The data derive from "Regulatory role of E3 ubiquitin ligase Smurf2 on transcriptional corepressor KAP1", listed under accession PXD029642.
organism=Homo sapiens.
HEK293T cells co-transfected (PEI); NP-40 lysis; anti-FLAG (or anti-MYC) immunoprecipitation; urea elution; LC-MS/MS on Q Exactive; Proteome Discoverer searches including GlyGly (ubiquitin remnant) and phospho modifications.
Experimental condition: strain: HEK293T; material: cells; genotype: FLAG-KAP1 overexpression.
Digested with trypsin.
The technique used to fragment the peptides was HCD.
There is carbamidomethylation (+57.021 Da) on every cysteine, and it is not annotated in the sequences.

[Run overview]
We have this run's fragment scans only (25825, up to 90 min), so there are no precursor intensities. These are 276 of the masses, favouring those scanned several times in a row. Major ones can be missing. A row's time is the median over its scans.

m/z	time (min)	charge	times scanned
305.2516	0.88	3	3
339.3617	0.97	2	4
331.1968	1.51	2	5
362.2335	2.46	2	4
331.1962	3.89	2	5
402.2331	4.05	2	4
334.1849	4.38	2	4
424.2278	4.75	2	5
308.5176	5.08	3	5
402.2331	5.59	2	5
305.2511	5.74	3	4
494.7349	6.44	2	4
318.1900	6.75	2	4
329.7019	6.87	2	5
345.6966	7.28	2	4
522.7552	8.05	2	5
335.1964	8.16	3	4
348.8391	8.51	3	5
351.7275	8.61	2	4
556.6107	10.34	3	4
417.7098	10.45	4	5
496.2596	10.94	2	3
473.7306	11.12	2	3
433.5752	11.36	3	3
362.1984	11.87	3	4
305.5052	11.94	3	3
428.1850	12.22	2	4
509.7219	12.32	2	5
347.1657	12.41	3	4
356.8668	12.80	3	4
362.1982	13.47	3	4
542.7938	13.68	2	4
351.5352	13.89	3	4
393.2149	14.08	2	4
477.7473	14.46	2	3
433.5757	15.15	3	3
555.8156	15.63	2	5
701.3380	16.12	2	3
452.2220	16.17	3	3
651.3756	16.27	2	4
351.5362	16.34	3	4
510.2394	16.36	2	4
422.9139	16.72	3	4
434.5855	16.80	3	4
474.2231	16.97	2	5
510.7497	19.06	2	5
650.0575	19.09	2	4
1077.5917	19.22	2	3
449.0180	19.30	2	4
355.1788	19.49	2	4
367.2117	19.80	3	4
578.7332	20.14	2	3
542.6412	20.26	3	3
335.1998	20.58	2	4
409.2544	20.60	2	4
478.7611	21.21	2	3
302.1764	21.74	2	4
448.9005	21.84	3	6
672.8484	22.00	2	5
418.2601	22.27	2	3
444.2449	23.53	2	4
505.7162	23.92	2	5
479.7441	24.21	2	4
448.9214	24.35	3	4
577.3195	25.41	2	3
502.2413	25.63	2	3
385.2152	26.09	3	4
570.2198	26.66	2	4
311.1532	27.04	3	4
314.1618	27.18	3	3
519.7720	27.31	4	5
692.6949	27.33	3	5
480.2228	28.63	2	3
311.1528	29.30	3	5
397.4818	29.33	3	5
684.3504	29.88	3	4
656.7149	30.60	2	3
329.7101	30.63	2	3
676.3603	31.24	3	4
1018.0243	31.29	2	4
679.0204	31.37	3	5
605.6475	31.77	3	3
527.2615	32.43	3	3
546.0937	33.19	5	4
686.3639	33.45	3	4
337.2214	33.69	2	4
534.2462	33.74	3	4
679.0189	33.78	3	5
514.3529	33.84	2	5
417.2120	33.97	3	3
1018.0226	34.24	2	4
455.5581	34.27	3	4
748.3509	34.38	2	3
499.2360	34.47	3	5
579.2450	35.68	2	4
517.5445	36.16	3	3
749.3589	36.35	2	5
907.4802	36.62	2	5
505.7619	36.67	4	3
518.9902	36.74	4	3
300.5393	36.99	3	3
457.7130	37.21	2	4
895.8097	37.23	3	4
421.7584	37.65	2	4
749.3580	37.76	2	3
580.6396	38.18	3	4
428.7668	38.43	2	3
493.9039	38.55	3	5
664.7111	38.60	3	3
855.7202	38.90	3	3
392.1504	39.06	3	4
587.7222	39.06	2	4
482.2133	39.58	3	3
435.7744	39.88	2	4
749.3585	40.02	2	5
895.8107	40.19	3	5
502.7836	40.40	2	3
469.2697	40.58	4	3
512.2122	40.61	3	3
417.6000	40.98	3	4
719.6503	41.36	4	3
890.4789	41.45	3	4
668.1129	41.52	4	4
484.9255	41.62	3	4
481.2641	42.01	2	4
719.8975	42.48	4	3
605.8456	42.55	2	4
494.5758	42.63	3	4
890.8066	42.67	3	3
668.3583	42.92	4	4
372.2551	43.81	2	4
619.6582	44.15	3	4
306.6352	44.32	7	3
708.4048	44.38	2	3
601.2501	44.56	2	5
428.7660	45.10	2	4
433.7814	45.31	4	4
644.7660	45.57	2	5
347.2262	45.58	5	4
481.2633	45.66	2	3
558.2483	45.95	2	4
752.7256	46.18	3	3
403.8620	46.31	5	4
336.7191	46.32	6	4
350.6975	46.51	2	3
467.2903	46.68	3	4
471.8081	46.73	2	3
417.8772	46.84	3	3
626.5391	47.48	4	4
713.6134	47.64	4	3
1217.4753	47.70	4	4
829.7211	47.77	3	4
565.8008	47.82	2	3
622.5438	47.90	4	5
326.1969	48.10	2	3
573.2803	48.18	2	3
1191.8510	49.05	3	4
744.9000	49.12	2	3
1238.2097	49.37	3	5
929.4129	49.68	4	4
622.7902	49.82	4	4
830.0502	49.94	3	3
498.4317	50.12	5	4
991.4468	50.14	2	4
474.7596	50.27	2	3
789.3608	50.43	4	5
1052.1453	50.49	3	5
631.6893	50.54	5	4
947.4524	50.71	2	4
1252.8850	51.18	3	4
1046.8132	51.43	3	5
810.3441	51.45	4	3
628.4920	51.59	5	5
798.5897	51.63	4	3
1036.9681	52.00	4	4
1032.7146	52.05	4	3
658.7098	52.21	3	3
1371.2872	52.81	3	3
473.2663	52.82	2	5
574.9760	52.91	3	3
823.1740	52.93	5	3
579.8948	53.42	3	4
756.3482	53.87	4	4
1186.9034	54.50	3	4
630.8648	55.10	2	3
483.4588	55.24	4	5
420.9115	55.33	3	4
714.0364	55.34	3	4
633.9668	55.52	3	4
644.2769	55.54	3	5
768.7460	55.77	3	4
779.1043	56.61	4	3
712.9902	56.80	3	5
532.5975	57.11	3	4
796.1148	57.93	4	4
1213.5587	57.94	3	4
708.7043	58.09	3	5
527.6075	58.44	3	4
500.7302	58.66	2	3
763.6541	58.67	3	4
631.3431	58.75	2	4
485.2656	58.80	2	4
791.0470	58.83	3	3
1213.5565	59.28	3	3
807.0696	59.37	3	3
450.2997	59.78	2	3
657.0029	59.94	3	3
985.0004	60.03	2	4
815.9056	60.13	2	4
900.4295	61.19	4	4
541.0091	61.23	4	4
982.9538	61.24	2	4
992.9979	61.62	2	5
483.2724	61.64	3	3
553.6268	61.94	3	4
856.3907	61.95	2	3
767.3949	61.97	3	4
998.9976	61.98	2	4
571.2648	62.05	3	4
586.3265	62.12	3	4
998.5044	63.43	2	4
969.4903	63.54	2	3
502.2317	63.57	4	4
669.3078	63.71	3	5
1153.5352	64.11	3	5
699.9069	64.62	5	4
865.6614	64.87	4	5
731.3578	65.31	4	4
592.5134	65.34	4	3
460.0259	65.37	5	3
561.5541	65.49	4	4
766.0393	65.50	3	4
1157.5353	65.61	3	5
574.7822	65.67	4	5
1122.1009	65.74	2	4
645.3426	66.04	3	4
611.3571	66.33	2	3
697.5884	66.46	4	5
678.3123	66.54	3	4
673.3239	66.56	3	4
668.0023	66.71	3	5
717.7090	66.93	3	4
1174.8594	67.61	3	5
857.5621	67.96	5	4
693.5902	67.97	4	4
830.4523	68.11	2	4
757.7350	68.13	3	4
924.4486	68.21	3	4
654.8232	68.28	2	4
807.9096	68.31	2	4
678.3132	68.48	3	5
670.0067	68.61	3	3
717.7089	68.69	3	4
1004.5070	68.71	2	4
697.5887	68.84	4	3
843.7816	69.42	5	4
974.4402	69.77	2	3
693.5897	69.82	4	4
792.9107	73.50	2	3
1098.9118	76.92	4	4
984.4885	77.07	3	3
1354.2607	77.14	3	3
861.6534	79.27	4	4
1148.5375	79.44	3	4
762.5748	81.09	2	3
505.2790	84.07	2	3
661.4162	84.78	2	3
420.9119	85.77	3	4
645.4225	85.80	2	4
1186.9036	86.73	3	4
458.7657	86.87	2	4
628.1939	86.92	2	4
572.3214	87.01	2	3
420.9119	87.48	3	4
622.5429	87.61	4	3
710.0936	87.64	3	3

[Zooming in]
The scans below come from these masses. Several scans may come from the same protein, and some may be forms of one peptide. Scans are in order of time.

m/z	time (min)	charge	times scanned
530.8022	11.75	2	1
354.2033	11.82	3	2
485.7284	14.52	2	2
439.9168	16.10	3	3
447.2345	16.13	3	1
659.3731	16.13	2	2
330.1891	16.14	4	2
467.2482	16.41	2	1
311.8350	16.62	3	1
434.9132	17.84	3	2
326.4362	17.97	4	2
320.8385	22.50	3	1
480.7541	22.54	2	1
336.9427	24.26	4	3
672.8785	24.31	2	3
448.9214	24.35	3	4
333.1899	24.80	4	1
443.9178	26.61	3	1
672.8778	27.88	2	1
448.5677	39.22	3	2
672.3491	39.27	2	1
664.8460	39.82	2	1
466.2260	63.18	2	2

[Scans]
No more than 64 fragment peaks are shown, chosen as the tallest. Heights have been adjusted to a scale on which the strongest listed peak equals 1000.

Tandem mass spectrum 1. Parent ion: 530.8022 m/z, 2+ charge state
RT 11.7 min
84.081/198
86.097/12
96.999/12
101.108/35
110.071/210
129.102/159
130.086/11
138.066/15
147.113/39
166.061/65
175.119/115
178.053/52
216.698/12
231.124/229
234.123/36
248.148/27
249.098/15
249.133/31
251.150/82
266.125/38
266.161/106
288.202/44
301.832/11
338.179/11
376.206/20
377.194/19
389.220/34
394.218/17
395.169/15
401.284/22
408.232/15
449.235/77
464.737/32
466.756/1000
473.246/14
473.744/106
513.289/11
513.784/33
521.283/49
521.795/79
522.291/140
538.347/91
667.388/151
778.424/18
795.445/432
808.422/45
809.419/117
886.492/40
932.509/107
Top candidate: KHQEHILR
Match confidence: confident
Labelled peaks: y1 +R at 175.119 | y2 +L at 288.202 | y3 +I at 401.284 | y4 +H at 538.347 | y5 +E at 667.388 | y6 +Q at 795.445 | y7 +H at 932.509 | y7++ at 466.756 | b2 +KH at 266.161 | b3 +Q at 394.218 | b7 at 886.492 | y6-NH3 at 778.424 | y6-H2O++ at 389.220 | b2-H2O at 248.148 | b2-NH3 at 249.133 | b3-H2O at 376.206 | b3-NH3 at 377.194 | a1 at 101.108 | precursor-H2O++ at 521.795 | precursor-NH3++ at 522.291 | int. HI at 251.150 | int. HQ at 266.125 | int. HQE at 395.169 | imm(K-NH3) at 84.081 | imm(L/I) at 86.097 | imm(H) at 110.071

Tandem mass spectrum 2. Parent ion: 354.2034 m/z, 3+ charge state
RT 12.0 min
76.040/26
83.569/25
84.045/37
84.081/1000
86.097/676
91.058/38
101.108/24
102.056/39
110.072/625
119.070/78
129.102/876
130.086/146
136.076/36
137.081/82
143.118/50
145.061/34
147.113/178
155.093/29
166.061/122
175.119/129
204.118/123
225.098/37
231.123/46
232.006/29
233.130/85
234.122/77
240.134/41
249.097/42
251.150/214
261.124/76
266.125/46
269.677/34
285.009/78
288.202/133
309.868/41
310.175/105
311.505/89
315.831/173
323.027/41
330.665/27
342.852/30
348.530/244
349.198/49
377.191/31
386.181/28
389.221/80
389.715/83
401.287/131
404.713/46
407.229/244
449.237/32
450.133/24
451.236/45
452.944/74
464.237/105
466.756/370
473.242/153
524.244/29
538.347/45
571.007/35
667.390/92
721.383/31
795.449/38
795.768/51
The same neutral mass as scan 1, in a different charge state and at about the same time. The peaks in common include scan 1's y1, y2, y3, y4, y5, y6 and y7++.
Top candidate: KHQEHILR
Match confidence: confident
Labelled peaks: y1 +R at 175.119 | y2 +L at 288.202 | y3 +I at 401.287 | y4 +H at 538.347 | y4++ at 269.677 | y5 +E at 667.390 | y6 +Q at 795.449 | y7++ +H at 466.756 | y7+++ at 311.505 | b5++ at 330.665 | y6-H2O++ at 389.221 | y6-NH3++ at 389.715 | b3-NH3 at 377.191 | a1 at 101.108 | precursor-NH3+++ at 348.530 | imm(E-H2O) at 84.045 | imm(K-NH3) at 84.081 | imm(L/I) at 86.097 | imm(E) at 102.056 | imm(H) at 110.072

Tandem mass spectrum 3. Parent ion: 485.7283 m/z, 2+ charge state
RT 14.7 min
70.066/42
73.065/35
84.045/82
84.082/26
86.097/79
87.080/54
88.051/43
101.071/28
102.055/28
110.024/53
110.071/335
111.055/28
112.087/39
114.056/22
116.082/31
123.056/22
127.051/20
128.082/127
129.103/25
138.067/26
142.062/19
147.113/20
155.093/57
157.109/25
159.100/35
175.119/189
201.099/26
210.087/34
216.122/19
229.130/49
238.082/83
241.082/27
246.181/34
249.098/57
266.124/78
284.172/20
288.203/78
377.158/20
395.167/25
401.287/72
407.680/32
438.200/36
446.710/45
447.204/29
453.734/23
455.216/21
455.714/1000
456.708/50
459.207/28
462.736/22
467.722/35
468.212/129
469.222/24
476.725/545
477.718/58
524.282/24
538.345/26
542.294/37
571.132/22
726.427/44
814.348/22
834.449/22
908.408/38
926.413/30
Compared with scan 2, the neutral mass is about 90.15 Da lighter. Shared peaks include that scan's y1, y2, y3 and y4.
Top candidate: HQEHILR plus a calcium ion in place of two protons (+37.947 Da), site not determined
Match confidence: leaning
Labelled peaks: y1 +R at 175.119 | y2 +L at 288.203 | y3 +I at 401.287 | y4 +H at 538.345 | b2 +HQ at 266.124 | y1-H2O at 157.109 | b2-NH3 at 249.098 | precursor-H2O++ at 476.725 | imm(Q-NH3) at 84.045 | imm(L/I) at 86.097 | imm(Q) at 101.071 | imm(H) at 110.071 | imm(R-NH3) at 112.087

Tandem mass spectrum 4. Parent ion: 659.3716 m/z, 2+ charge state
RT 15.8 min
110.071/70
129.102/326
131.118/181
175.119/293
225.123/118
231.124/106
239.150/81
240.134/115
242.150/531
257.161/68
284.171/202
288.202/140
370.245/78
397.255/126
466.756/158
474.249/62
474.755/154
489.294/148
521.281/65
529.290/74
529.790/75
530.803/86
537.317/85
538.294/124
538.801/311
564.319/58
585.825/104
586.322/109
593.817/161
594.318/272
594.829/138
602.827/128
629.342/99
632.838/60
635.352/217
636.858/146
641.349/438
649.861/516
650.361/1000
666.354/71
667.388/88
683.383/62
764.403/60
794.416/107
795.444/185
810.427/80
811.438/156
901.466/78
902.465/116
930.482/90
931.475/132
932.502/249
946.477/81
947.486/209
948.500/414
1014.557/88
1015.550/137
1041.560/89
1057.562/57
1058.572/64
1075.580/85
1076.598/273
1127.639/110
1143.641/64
Top candidate: none found

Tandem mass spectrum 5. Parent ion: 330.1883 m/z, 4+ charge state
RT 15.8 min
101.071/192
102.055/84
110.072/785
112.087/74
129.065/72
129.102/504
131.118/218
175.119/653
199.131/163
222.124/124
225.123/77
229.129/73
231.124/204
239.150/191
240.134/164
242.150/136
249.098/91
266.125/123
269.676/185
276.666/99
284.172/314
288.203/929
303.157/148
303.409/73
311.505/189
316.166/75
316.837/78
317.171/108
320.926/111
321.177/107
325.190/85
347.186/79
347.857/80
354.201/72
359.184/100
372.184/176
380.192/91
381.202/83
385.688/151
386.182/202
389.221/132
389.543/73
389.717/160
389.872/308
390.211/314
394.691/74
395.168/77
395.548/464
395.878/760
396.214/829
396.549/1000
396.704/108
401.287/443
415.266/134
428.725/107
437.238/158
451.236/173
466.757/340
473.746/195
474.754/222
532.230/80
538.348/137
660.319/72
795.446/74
Compared with scan 1, the neutral mass is about 257.13 Da heavier. Recurring here: scan 1's y1, y2, y3, y4 and y6.
Top candidate: IQKH[Oxidation]QEHILR
Match confidence: leaning
Labelled peaks: y1 +R at 175.119 | y2 +L at 288.203 | y3 +I at 401.287 | y4 +H at 538.348 | y4++ at 269.676 | y6 +QE at 795.446 | y7++ +H[Oxidation] at 474.754 | y7+++ at 316.837 | b2 +IQ at 242.150 | y5-H2O++ at 325.190 | y6-H2O++ at 389.221 | y6-NH3++ at 389.717 | b2-NH3 at 225.123 | int. EHI at 380.192 | int. QEH at 395.168 | imm(Q) at 101.071 | imm(E) at 102.055 | imm(H) at 110.072 | imm(R-NH3) at 112.087

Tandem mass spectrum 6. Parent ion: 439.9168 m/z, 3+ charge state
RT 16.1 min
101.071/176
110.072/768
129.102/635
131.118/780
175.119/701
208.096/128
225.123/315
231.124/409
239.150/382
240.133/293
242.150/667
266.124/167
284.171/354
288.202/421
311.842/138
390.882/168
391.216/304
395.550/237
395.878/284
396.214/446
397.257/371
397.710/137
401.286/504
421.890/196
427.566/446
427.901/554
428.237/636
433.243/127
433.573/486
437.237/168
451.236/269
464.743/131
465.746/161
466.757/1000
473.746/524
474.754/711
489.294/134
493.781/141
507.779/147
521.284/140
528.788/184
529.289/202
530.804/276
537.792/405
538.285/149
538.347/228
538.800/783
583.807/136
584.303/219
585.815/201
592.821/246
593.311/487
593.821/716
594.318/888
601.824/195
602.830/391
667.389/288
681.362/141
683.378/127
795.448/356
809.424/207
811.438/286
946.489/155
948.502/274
Against scan 1, the neutral mass is about 257.14 Da heavier. Shared peaks include that scan's y1, y2, y3, y4, y5 and y6.
Top candidate: IQKH[Oxidation]QEHILR
Match confidence: leaning
Labelled peaks: y1 +R at 175.119 | y2 +L at 288.202 | y3 +I at 401.286 | y4 +H at 538.347 | y5 +E at 667.389 | y6 +Q at 795.448 | y7 +H[Oxidation] at 948.502 | y7++ at 474.754 | y8++ +K at 538.800 | y9++ +Q at 602.830 | b2 +IQ at 242.150 | y7-H2O++ at 465.746 | y9-H2O++ at 593.821 | y9-NH3++ at 594.318 | b2-NH3 at 225.123 | imm(Q) at 101.071 | imm(H) at 110.072

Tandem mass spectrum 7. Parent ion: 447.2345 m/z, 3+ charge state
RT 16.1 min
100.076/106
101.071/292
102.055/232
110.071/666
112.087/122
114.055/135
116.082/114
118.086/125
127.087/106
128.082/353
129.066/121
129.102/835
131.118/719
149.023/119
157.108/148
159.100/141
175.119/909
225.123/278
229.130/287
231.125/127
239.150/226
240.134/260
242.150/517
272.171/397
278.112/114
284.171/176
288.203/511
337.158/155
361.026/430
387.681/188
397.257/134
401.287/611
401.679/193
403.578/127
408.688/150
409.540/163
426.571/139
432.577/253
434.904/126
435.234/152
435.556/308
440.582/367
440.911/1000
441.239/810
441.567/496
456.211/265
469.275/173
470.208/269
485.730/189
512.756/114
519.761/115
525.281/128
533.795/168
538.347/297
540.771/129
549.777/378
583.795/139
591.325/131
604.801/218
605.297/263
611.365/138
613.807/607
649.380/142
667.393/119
Top candidate: no reliable match

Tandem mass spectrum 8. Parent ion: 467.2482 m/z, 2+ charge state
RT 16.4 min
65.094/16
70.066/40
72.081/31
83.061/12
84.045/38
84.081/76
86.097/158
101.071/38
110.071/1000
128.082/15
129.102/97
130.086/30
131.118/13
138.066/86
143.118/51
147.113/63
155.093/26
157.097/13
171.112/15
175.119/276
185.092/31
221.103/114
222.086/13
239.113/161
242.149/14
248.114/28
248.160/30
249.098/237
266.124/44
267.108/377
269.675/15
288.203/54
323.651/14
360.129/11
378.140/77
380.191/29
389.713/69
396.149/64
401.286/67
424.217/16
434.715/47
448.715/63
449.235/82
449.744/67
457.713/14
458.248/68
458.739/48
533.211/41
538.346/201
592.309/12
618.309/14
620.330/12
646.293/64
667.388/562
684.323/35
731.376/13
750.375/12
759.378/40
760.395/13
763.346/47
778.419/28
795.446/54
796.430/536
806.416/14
Compared with scan 2, this peptide measures about 127.11 Da lighter. Recurring here: that scan's y1, y2, y3, y4, y4++ and y5.
Top candidate: HQ[Deamidated]EHILR
Match confidence: confident
Labelled peaks: y1 +R at 175.119 | y2 +L at 288.203 | y3 +I at 401.286 | y4 +H at 538.346 | y4++ at 269.675 | y5 +E at 667.388 | y6 +Q[Deamidated] at 796.430 | b2 +HQ[Deamidated] at 267.108 | b3 +E at 396.149 | b4 +H at 533.211 | b5 +I at 646.293 | b5++ at 323.651 | b6 +L at 759.378 | b6++ at 380.191 | y6-H2O at 778.419 | y6-H2O++ at 389.713 | b2-H2O at 249.098 | b3-H2O at 378.140 | a2 at 239.113 | precursor-NH3++ at 458.739 | imm(E-H2O) at 84.045 | imm(L/I) at 86.097 | imm(H) at 110.071

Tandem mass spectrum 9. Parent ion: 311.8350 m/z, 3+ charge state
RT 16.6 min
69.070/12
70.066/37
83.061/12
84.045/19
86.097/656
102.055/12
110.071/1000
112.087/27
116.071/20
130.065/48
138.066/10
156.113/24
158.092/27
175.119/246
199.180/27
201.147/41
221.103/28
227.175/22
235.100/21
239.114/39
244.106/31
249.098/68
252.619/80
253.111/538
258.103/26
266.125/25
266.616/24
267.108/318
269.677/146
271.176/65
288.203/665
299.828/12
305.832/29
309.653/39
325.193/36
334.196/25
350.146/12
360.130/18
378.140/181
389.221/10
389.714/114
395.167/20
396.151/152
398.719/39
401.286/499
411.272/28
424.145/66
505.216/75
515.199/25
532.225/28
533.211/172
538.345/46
The same neutral mass as scan 8, at another charge and at about the same time. Shared peaks include that scan's b2, b3, b4, y1, y2, y3, y4 and y4++.
Top candidate: HQ[Deamidated]EHILR
Match confidence: confident
Labelled peaks: y1 +R at 175.119 | y2 +L at 288.203 | y3 +I at 401.286 | y3++ at 201.147 | y4 +H at 538.345 | y4++ at 269.677 | y5++ +E at 334.196 | y6++ +Q[Deamidated] at 398.719 | b2 +HQ[Deamidated] at 267.108 | b3 +E at 396.151 | b4 +H at 533.211 | y1-NH3 at 158.092 | y2-NH3 at 271.176 | y5-H2O++ at 325.193 | y6-H2O++ at 389.714 | b2-H2O at 249.098 | b3-H2O at 378.140 | b4-H2O at 515.199 | b4-H2O++ at 258.103 | a2 at 239.114 | a4 at 505.216 | precursor-H2O+++ at 305.832 | int. IL-CO at 199.180 | int. IL at 227.175 | imm(E-H2O) at 84.045 | imm(L/I) at 86.097 | imm(E) at 102.055 | imm(H) at 110.071 | imm(R-NH3) at 112.087

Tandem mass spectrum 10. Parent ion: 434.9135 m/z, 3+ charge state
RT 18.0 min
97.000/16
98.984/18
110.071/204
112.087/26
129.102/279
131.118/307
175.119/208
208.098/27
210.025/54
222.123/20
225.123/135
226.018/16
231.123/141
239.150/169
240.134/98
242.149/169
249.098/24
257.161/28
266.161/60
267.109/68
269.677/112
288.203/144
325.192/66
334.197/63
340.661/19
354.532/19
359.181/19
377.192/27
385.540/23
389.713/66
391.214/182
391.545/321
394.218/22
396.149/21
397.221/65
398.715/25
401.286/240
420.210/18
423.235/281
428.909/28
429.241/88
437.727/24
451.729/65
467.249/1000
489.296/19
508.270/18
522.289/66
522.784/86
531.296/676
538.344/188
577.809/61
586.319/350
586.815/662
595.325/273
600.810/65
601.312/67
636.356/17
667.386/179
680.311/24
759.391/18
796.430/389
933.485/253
Compared with scan 9, this peptide measures about 369.24 Da heavier. Shared peaks include scan 9's y1, y2, y3, y4, y4++, y5++ and y6++.
Top candidate: IQKHQ[Deamidated]EHILR
Match confidence: confident
Labelled peaks: y1 +R at 175.119 | y2 +L at 288.203 | y3 +I at 401.286 | y4 +H at 538.344 | y4++ at 269.677 | y5 +E at 667.386 | y5++ at 334.197 | y6 +Q[Deamidated] at 796.430 | y6++ at 398.715 | y7 +H at 933.485 | y7++ at 467.249 | y8++ +K at 531.296 | y8+++ at 354.532 | y9++ +Q at 595.325 | y9+++ at 397.221 | b2 +IQ at 242.149 | b7++ at 451.729 | b8++ +I at 508.270 | y5-H2O++ at 325.192 | y6-H2O++ at 389.713 | y8-H2O++ at 522.289 | y8-NH3++ at 522.784 | y9-H2O++ at 586.319 | y9-NH3++ at 586.815 | b2-NH3 at 225.123 | b4-H2O at 489.296 | precursor-H2O+++ at 428.909 | precursor-NH3+++ at 429.241 | int. QK at 257.161 | int. KH at 266.161 | int. HQ[Deamidated] at 267.109 | int. QKH at 394.218 | int. HQ[Deamidated]E at 396.149 | imm(H) at 110.071 | imm(R-NH3) at 112.087

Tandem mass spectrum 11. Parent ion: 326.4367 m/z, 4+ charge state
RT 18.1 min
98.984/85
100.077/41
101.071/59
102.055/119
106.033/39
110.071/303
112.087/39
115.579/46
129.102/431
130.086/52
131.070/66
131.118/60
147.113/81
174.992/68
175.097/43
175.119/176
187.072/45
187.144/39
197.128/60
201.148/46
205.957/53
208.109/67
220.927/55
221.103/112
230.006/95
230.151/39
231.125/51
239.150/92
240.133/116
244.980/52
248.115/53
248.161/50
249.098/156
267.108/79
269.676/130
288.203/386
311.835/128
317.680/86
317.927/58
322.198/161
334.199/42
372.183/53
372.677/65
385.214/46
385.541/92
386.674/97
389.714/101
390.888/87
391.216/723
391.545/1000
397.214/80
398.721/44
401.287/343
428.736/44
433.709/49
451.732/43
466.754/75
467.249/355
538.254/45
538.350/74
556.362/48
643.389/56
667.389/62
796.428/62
Same neutral mass as scan 10, in a different charge state and at about the same time. Recurring here: that scan's y4, y4++, y5, y5++, y6, y6++, y7++ and y9+++.
Top candidate: IQKHQ[Deamidated]EHILR
Match confidence: fairly confident
Labelled peaks: y1 +R at 175.119 | y2 +L at 288.203 | y3 +I at 401.287 | y3++ at 201.148 | y4 +H at 538.350 | y4++ at 269.676 | y5 +E at 667.389 | y5++ at 334.199 | y6 +Q[Deamidated] at 796.428 | y6++ at 398.721 | y7++ +H at 467.249 | y7+++ at 311.835 | y9+++ +QK at 397.214 | b7++ at 451.732 | y6-H2O++ at 389.714 | imm(Q) at 101.071 | imm(E) at 102.055 | imm(H) at 110.071 | imm(R-NH3) at 112.087

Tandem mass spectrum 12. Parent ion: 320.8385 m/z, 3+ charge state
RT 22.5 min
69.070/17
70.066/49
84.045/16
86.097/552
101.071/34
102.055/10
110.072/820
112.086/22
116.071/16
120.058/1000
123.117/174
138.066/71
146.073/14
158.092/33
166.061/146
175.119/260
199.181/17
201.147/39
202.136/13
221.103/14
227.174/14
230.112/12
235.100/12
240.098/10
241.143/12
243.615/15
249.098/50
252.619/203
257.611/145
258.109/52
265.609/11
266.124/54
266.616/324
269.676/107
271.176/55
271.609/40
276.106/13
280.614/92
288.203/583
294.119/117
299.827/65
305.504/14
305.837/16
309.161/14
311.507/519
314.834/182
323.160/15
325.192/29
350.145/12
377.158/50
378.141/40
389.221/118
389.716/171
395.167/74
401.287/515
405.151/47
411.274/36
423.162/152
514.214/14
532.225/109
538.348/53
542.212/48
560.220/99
Relative to scan 9, this peptide measures about 27.01 Da heavier. Shared peaks include that scan's y1, y2, y3, y3++, y4 and y4++. Shifted by that mass: that scan's b2 to 294.119, b3 to 423.162, b4 to 560.220.
Top candidate: [Formyl]-HQEHILR
Match confidence: leaning
Labelled peaks: y1 +R at 175.119 | y2 +L at 288.203 | y3 +I at 401.287 | y3++ at 201.147 | y4 +H at 538.348 | y4++ at 269.676 | b1 +[Formyl]-H at 166.061 | b2 +Q at 294.119 | b3 +E at 423.162 | b4 +H at 560.220 | b4++ at 280.614 | y1-NH3 at 158.092 | y2-NH3 at 271.176 | y5-H2O++ at 325.192 | y6-H2O++ at 389.221 | y6-NH3++ at 389.716 | b2-H2O at 276.106 | b3-H2O at 405.151 | b4-H2O at 542.212 | b4-H2O++ at 271.609 | a1 at 138.066 | a2 at 266.124 | a3 at 395.167 | a4 at 532.225 | precursor-H2O+++ at 314.834 | int. IL-CO at 199.181 | int. IL at 227.174 | int. QE-CO at 230.112 | int. QE-H2O at 240.098 | int. QE at 258.109 | imm(E-H2O) at 84.045 | imm(L/I) at 86.097 | imm(Q) at 101.071 | imm(E) at 102.055 | imm(H) at 110.072 | imm(R-NH3) at 112.086

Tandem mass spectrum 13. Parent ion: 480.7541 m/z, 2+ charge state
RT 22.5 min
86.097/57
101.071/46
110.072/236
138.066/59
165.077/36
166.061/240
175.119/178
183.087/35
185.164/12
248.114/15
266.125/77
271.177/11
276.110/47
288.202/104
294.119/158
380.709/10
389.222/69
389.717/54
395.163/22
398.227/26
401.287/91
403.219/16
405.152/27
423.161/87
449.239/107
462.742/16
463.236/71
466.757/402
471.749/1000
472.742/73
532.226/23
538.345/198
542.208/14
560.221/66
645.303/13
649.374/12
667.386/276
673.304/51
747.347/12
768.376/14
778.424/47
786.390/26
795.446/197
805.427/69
Compared with scan 9, this peptide measures about 27.01 Da heavier. Shared peaks include scan 9's y1, y2, y3 and y4. Shifted by that mass: that scan's b2 to 294.119, b3 to 423.161, b4 to 560.221.
Top candidate: [Formyl]-HQEHILR
Match confidence: fairly confident
Labelled peaks: y1 +R at 175.119 | y2 +L at 288.202 | y3 +I at 401.287 | y4 +H at 538.345 | y5 +E at 667.386 | y6 +Q at 795.446 | y6++ at 398.227 | b1 +[Formyl]-H at 166.061 | b2 +Q at 294.119 | b3 +E at 423.161 | b4 +H at 560.221 | b5 +I at 673.304 | b6 +L at 786.390 | y2-NH3 at 271.177 | y5-H2O at 649.374 | y6-NH3 at 778.424 | y6-H2O++ at 389.222 | y6-NH3++ at 389.717 | b2-H2O at 276.110 | b3-H2O at 405.152 | b4-H2O at 542.208 | b6-H2O at 768.376 | a1 at 138.066 | a2 at 266.125 | a3 at 395.163 | a4 at 532.226 | precursor-H2O++ at 471.749 | imm(L/I) at 86.097 | imm(Q) at 101.071 | imm(H) at 110.072

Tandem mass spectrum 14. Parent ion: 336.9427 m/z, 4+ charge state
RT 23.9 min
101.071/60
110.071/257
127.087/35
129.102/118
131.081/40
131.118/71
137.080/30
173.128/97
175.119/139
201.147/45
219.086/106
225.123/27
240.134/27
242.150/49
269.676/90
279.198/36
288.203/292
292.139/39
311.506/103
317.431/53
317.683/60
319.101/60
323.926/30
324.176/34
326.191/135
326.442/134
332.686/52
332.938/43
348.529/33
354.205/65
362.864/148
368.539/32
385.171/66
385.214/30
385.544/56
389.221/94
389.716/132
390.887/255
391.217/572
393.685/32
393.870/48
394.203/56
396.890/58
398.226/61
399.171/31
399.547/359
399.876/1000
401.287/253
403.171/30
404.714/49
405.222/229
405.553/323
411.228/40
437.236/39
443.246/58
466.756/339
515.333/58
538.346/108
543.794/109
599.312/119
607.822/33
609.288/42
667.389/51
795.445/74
Relative to scan 10, the neutral mass is about 42.02 Da heavier. Shared peaks include that scan's b2, y1, y2, y3, y4, y4++ and y5. Moved by the same mass, divided by the ion's charge: scan 10's y8+++ to 368.539, y9+++ to 411.228.
Top candidate: IQK[Carbamyl]HQEHILR
Match confidence: fairly confident
Other candidates: [Carbamyl]-IQKHQEHILR, doubtful
Localization is not certain.
Labelled peaks (first sequence): y1 +R at 175.119 | y2 +L at 288.203 | y3 +I at 401.287 | y3++ at 201.147 | y4 +H at 538.346 | y4++ at 269.676 | y5 +E at 667.389 | y6 +Q at 795.445 | y6++ at 398.226 | y7++ +H at 466.756 | y7+++ at 311.506 | y8+++ +K[Carbamyl] at 368.539 | y9+++ +Q at 411.228 | b2 +IQ at 242.150 | b9+++ at 390.887 | y6-H2O++ at 389.221 | y6-NH3++ at 389.716 | y8-NH3++ at 543.794 | y9-NH3++ at 607.822 | b2-NH3 at 225.123 | precursor-NH3++++ at 332.686 | imm(Q) at 101.071 | imm(H) at 110.071 | precursor-NH3++++ iso1 at 332.938

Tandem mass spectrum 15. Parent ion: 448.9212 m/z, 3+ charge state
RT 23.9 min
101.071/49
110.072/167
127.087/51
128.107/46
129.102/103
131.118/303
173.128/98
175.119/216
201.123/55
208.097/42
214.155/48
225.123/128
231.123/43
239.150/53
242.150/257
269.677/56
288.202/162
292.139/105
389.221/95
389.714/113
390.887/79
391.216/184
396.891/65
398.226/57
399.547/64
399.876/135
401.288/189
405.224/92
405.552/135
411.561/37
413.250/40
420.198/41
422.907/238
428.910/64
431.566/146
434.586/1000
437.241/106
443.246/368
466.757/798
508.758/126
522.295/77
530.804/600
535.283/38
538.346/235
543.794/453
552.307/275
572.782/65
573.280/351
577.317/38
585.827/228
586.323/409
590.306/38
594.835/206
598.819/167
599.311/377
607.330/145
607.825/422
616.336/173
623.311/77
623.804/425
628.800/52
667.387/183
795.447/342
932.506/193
Same neutral mass as scan 14, at another charge and at about the same time. The peaks in common include that scan's y2, y3, y4, y4++, y5, y6, y6++ and y7++.
Top candidate: IQK[Carbamyl]HQEHILR
Match confidence: fairly confident
Labelled peaks: y1 +R at 175.119 | y2 +L at 288.202 | y3 +I at 401.288 | y4 +H at 538.346 | y4++ at 269.677 | y5 +E at 667.387 | y6 +Q at 795.447 | y6++ at 398.226 | y7 +H at 932.506 | y7++ at 466.757 | y8++ +K[Carbamyl] at 552.307 | y9++ +Q at 616.336 | b2 +IQ at 242.150 | b3 +K[Carbamyl] at 413.250 | b9++ at 585.827 | y6-H2O++ at 389.221 | y6-NH3++ at 389.714 | y8-NH3++ at 543.794 | y9-H2O++ at 607.330 | y9-NH3++ at 607.825 | b2-NH3 at 225.123 | a2 at 214.155 | precursor-NH3+++ at 443.246 | imm(Q) at 101.071 | imm(H) at 110.072

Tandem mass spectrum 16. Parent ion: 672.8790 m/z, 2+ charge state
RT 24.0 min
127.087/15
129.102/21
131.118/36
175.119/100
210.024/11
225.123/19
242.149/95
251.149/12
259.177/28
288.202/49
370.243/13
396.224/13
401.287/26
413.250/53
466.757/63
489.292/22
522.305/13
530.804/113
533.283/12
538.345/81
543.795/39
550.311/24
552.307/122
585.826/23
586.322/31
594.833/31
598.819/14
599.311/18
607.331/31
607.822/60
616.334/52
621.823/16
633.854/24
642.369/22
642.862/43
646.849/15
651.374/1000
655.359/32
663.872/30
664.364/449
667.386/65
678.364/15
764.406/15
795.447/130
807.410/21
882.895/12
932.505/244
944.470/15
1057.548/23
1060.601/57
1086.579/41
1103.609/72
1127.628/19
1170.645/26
Same neutral mass as scan 15, in a different charge state and at about the same time. Recurring here: scan 15's y3, y4, y5, y6, y7, y7++, y8++ and y9++.
Top candidate: IQK[Carbamyl]HQEHILR
Match confidence: fairly confident
Labelled peaks: y1 +R at 175.119 | y2 +L at 288.202 | y3 +I at 401.287 | y4 +H at 538.345 | y5 +E at 667.386 | y6 +Q at 795.447 | y7 +H at 932.505 | y7++ at 466.757 | y8 +K[Carbamyl] at 1103.609 | y8++ at 552.307 | y9++ +Q at 616.334 | b2 +IQ at 242.149 | b3 +K[Carbamyl] at 413.250 | b4 +H at 550.311 | b5 +Q at 678.364 | b6 +E at 807.410 | b7 +H at 944.470 | b8 +I at 1057.548 | b9 +L at 1170.645 | b9++ at 585.826 | y8-NH3 at 1086.579 | y8-NH3++ at 543.795 | y9-H2O++ at 607.331 | y9-NH3++ at 607.822 | b2-NH3 at 225.123 | b3-NH3 at 396.224 | b4-NH3 at 533.283 | precursor-H2O++ at 663.872 | precursor-NH3++ at 664.364 | int. HI at 251.149

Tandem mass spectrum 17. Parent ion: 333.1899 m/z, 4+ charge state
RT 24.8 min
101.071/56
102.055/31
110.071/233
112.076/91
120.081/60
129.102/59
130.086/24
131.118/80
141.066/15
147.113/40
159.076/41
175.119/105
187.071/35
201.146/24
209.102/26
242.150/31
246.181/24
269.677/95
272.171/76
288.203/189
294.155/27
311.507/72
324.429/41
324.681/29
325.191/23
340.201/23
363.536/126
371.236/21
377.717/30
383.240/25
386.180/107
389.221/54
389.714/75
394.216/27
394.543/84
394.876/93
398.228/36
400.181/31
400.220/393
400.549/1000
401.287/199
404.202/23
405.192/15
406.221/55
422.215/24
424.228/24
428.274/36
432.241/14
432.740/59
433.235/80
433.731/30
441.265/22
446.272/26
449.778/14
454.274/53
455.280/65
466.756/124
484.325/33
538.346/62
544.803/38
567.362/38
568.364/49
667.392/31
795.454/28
Compared with scan 13, the neutral mass is about 369.24 Da heavier. Shared peaks include that scan's y1, y2, y3, y4, y5, y6 and y6++.
Top candidate: IQK[Formyl]HQEHILR
Match confidence: fairly confident
Other candidates: [Formyl]-IQKHQEHILR, doubtful
Localization is not certain.
Labelled peaks (first sequence): y1 +R at 175.119 | y2 +L at 288.203 | y3 +I at 401.287 | y3++ at 201.146 | y4 +H at 538.346 | y4++ at 269.677 | y5 +E at 667.392 | y6 +Q at 795.454 | y6++ at 398.228 | y7++ +H at 466.756 | y7+++ at 311.507 | y8++ +K[Formyl] at 544.803 | y8+++ at 363.536 | y9+++ +Q at 406.221 | b2 +IQ at 242.150 | y5-H2O++ at 325.191 | y6-H2O++ at 389.221 | y6-NH3++ at 389.714 | int. QK[Formyl]H at 422.215 | imm(Q) at 101.071 | imm(E) at 102.055 | imm(H) at 110.071

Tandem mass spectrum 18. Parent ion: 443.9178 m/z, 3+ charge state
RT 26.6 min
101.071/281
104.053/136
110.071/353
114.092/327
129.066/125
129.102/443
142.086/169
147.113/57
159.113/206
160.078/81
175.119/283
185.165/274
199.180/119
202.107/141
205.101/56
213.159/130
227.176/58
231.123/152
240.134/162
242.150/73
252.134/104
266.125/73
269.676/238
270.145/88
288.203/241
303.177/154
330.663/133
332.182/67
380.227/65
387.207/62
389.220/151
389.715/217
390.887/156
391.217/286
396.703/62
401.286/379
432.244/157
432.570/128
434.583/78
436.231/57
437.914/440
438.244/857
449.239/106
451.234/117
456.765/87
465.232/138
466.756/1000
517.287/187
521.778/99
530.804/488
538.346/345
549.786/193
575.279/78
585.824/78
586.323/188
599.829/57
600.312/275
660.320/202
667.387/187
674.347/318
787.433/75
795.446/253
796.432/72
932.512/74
The same neutral mass as scan 17, in a different charge state, but 2 min later. A modification may sit on another residue here, which would move the fragments between the two sites. The peaks in common include scan 17's y1, y2, y3, y4, y4++, y5, y6 and y7++.
Top candidate: [Formyl]-IQKHQEHILR
Match confidence: leaning
Labelled peaks: y1 +R at 175.119 | y2 +L at 288.203 | y3 +I at 401.286 | y4 +H at 538.346 | y4++ at 269.676 | y5 +E at 667.387 | y6 +Q at 795.446 | y7 +H at 932.512 | y7++ at 466.756 | y8++ +K at 530.804 | b1 +[Formyl]-I at 142.086 | b2 +Q at 270.145 | b5++ +KHQ at 332.182 | b6++ +E at 396.703 | b7++ +H at 465.232 | b8++ +I at 521.778 | y6-H2O++ at 389.220 | y6-NH3++ at 389.715 | y9-H2O++ at 585.824 | y9-NH3++ at 586.323 | b2-H2O at 252.134 | b3-H2O at 380.227 | b4-H2O at 517.287 | a1 at 114.092 | a2 at 242.150 | precursor-H2O+++ at 437.914 | precursor-NH3+++ at 438.244 | int. IL-CO at 199.180 | int. IL at 227.176 | int. HQ at 266.125 | imm(Q) at 101.071 | imm(H) at 110.071

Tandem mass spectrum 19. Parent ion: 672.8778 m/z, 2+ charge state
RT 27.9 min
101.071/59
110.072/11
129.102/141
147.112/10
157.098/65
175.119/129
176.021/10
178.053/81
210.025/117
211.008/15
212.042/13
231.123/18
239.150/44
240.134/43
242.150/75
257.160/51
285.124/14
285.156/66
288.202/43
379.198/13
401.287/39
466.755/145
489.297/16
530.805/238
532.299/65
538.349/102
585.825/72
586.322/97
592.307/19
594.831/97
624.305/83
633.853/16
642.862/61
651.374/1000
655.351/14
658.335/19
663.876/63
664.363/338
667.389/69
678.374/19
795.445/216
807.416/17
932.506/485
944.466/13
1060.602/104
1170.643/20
Same neutral mass as scan 14, in a different charge state, but 4 min later. A modification may sit on another residue here, which would move the fragments between the two sites. The peaks in common include that scan's y1, y2, y3, y4, y5, y6 and y7++.
Top candidate: [Carbamyl]-IQKHQEHILR
Match confidence: fairly confident
Labelled peaks: y1 +R at 175.119 | y2 +L at 288.202 | y3 +I at 401.287 | y4 +H at 538.349 | y5 +E at 667.389 | y6 +Q at 795.445 | y7 +H at 932.506 | y7++ at 466.755 | y8 +K at 1060.602 | y8++ at 530.805 | y9++ +Q at 594.831 | b1 +[Carbamyl]-I at 157.098 | b2 +Q at 285.156 | b5 +KHQ at 678.374 | b6 +E at 807.416 | b7 +H at 944.466 | b9 +IL at 1170.643 | b9++ at 585.825 | y9-NH3++ at 586.322 | b4-H2O at 532.299 | a1 at 129.102 | a2 at 257.160 | precursor-H2O++ at 663.876 | precursor-NH3++ at 664.363 | imm(Q) at 101.071 | imm(H) at 110.072

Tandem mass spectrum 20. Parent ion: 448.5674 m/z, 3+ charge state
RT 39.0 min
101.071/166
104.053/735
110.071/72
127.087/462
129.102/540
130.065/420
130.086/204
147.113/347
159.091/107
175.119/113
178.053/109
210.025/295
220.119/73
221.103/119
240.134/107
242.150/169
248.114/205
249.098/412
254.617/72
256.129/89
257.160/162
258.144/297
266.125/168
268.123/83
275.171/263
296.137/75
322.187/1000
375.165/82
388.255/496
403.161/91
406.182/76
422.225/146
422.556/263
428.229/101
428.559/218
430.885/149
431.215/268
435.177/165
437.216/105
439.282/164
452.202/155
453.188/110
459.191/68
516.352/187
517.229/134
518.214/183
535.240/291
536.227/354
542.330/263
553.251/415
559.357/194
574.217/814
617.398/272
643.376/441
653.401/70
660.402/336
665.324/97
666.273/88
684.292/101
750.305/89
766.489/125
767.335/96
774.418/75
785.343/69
Top candidate: QHWTMTK[Carbamyl]IQK
Match confidence: fairly confident
Labelled peaks: y1 +K at 147.113 | y2 +Q at 275.171 | y3 +I at 388.255 | y4 +K[Carbamyl] at 559.357 | y5 +T at 660.402 | b2 +QH at 266.125 | b3 +W at 452.202 | b4 +T at 553.251 | b5 +M at 684.292 | b6 +T at 785.343 | y1-H2O at 129.102 | y1-NH3 at 130.086 | y2-H2O at 257.160 | y2-NH3 at 258.144 | y4-NH3 at 542.330 | y5-NH3 at 643.376 | y6-NH3 at 774.418 | b2-H2O at 248.114 | b2-NH3 at 249.098 | b3-NH3 at 435.177 | b4-H2O at 535.240 | b4-NH3 at 536.227 | b4-H2O++ at 268.123 | b6-H2O at 767.335 | a1 at 101.071 | int. IQ at 242.150 | imm(M) at 104.053 | imm(H) at 110.071 | imm(W) at 159.091

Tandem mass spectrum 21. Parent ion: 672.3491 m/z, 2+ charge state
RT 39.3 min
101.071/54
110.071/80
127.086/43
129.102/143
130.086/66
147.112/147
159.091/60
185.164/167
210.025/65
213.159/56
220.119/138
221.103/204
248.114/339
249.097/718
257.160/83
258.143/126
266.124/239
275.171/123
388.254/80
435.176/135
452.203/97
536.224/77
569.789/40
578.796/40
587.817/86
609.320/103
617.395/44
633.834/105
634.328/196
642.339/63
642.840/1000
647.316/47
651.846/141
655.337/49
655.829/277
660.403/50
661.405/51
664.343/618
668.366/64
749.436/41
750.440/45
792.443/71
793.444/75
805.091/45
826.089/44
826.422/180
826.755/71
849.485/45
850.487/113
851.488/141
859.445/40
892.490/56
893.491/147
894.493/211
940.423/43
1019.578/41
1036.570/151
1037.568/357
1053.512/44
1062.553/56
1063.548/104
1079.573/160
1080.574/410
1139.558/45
The same neutral mass as scan 20, in a different charge state and at about the same time. The peaks in common include that scan's b2, b3, y1, y2, y3 and y5.
Top candidate: QHWTMTK[Carbamyl]IQK
Match confidence: fairly confident
Labelled peaks: y1 +K at 147.112 | y2 +Q at 275.171 | y3 +I at 388.254 | y5 +TK[Carbamyl] at 660.403 | y7 +TM at 892.490 | b2 +QH at 266.124 | b3 +W at 452.203 | y1-H2O at 129.102 | y1-NH3 at 130.086 | y2-H2O at 257.160 | y2-NH3 at 258.143 | b2-H2O at 248.114 | b2-NH3 at 249.097 | b3-NH3 at 435.176 | b4-NH3 at 536.224 | a1 at 101.071 | imm(H) at 110.071 | imm(W) at 159.091

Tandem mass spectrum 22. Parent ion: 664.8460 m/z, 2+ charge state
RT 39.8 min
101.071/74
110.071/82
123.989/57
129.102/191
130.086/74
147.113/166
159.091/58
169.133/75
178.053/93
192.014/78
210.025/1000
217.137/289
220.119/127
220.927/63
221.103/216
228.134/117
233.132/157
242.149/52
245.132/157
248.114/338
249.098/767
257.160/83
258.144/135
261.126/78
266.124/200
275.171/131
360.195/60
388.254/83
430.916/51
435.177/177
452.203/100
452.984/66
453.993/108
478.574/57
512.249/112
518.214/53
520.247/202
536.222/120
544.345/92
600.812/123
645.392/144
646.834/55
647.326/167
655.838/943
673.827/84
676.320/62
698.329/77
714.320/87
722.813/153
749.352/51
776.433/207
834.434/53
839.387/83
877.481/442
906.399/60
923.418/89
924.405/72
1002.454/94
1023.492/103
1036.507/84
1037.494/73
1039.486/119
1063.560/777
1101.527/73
Against scan 20, this peptide measures about 15.00 Da lighter. The peaks in common include scan 20's b2, b3, y1, y2 and y3. Shifted by that mass: that scan's y4 to 544.345, y5 to 645.392.
Top candidate: QHWTMTK[Formyl]IQK
Match confidence: fairly confident
Other candidates: QHWTMT[Formyl]KIQK, doubtful
Localization is not certain.
Labelled peaks (first sequence): y1 +K at 147.113 | y2 +Q at 275.171 | y3 +I at 388.254 | y4 +K[Formyl] at 544.345 | y5 +T at 645.392 | y6 +M at 776.433 | y7 +T at 877.481 | y8 +W at 1063.560 | y9++ +H at 600.812 | b2 +QH at 266.124 | b3 +W at 452.203 | y1-H2O at 129.102 | y1-NH3 at 130.086 | y2-H2O at 257.160 | y2-NH3 at 258.144 | b2-H2O at 248.114 | b2-NH3 at 249.098 | b3-NH3 at 435.177 | b4-NH3 at 536.222 | b7-H2O at 923.418 | b7-NH3 at 924.405 | b8-H2O at 1036.507 | b8-NH3 at 1037.494 | a1 at 101.071 | precursor-H2O++ at 655.838 | int. IQ at 242.149 | imm(H) at 110.071 | imm(W) at 159.091

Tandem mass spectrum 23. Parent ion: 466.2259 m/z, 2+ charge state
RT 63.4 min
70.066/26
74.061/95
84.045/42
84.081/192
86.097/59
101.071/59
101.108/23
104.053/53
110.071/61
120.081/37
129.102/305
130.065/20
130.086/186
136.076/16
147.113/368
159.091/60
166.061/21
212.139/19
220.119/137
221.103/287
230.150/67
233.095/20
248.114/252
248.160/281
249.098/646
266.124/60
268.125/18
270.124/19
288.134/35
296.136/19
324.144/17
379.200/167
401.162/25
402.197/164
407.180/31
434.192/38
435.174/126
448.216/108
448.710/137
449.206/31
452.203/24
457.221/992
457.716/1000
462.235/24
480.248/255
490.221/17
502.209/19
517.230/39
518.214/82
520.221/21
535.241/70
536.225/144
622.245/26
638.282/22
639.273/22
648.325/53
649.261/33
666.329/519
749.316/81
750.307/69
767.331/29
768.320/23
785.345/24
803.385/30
Compared with scan 22, the neutral mass is about 397.24 Da lighter. Recurring here: scan 22's b2, b3 and y1. Shifted by that mass, divided by the ion's charge: scan 22's y6 to 379.200 (y3 here), y7 to 480.248 (y4 here), y8 to 666.329 (y5 here), y9++ to 402.197 (y6++ here).
Top candidate: QHWTMTK
Match confidence: confident
Labelled peaks: y1 +K at 147.113 | y2 +T at 248.160 | y3 +M at 379.200 | y4 +T at 480.248 | y5 +W at 666.329 | y6 +H at 803.385 | y6++ at 402.197 | b2 +QH at 266.124 | b3 +W at 452.203 | b6 +TMT at 785.345 | y1-H2O at 129.102 | y1-NH3 at 130.086 | y2-H2O at 230.150 | y4-H2O at 462.235 | b2-H2O at 248.114 | b2-NH3 at 249.098 | b3-H2O at 434.192 | b3-NH3 at 435.174 | b4-H2O at 535.241 | b4-NH3 at 536.225 | b4-H2O++ at 268.125 | b6-H2O at 767.331 | a1 at 101.071 | precursor-H2O++ at 457.221 | precursor-NH3++ at 457.716 | int. TM at 233.095 | int. WT-H2O at 270.124 | int. WT at 288.134 | int. HW at 324.144 | int. WTMT at 520.221 | imm(T) at 74.061 | imm(Q-NH3) at 84.045 | imm(K-NH3) at 84.081 | imm(K) at 101.108 | imm(M) at 104.053 | imm(H) at 110.071 | imm(W) at 159.091

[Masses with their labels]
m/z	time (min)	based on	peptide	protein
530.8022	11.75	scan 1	KHQEHILR	TRIM28
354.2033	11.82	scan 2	KHQEHILR	TRIM28
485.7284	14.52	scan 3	HQEHILR and a calcium ion in place of two protons (+37.947 Da), position not fixed by the fragments (uncertain)	TRIM28, if the peptide is right
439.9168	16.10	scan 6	IQKH[Oxidation]QEHILR (uncertain)	TRIM28, if the peptide is right
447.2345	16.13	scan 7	not assigned	-
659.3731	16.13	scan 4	not assigned	-
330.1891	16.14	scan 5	IQKH[Oxidation]QEHILR (uncertain)	TRIM28, if the peptide is right
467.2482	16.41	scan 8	HQ[Deamidated]EHILR	TRIM28
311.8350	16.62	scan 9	HQ[Deamidated]EHILR	TRIM28
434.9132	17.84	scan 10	IQKHQ[Deamidated]EHILR	TRIM28
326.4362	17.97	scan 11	IQKHQ[Deamidated]EHILR	TRIM28
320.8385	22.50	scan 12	[Formyl]-HQEHILR (uncertain)	TRIM28, if the peptide is right
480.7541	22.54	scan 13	[Formyl]-HQEHILR	TRIM28
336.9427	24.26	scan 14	IQK[Carbamyl]HQEHILR (site uncertain)	TRIM28
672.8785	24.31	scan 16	IQK[Carbamyl]HQEHILR	TRIM28
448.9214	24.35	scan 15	IQK[Carbamyl]HQEHILR	TRIM28
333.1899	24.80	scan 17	IQK[Formyl]HQEHILR (site uncertain)	TRIM28
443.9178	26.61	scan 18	[Formyl]-IQKHQEHILR (uncertain)	TRIM28, if the peptide is right
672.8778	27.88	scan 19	[Carbamyl]-IQKHQEHILR	TRIM28
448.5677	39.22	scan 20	QHWTMTK[Carbamyl]IQK	TRIM28
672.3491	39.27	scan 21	QHWTMTK[Carbamyl]IQK	TRIM28
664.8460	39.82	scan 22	QHWTMTK[Formyl]IQK (site uncertain)	TRIM28
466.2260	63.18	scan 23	QHWTMTK	TRIM28

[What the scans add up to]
- Scans 1, 2, 8, 9, 10, 11, 13, 14, 15, 16, 17, 19, 20, 21, 22 and 23: 5 peptides of Transcription intermediary factor 1-beta (TRIM28, Q13263). These scans cover residues 331-347 of its 835 residues. Scans 3, 5, 6, 12 and 18 may belong here too.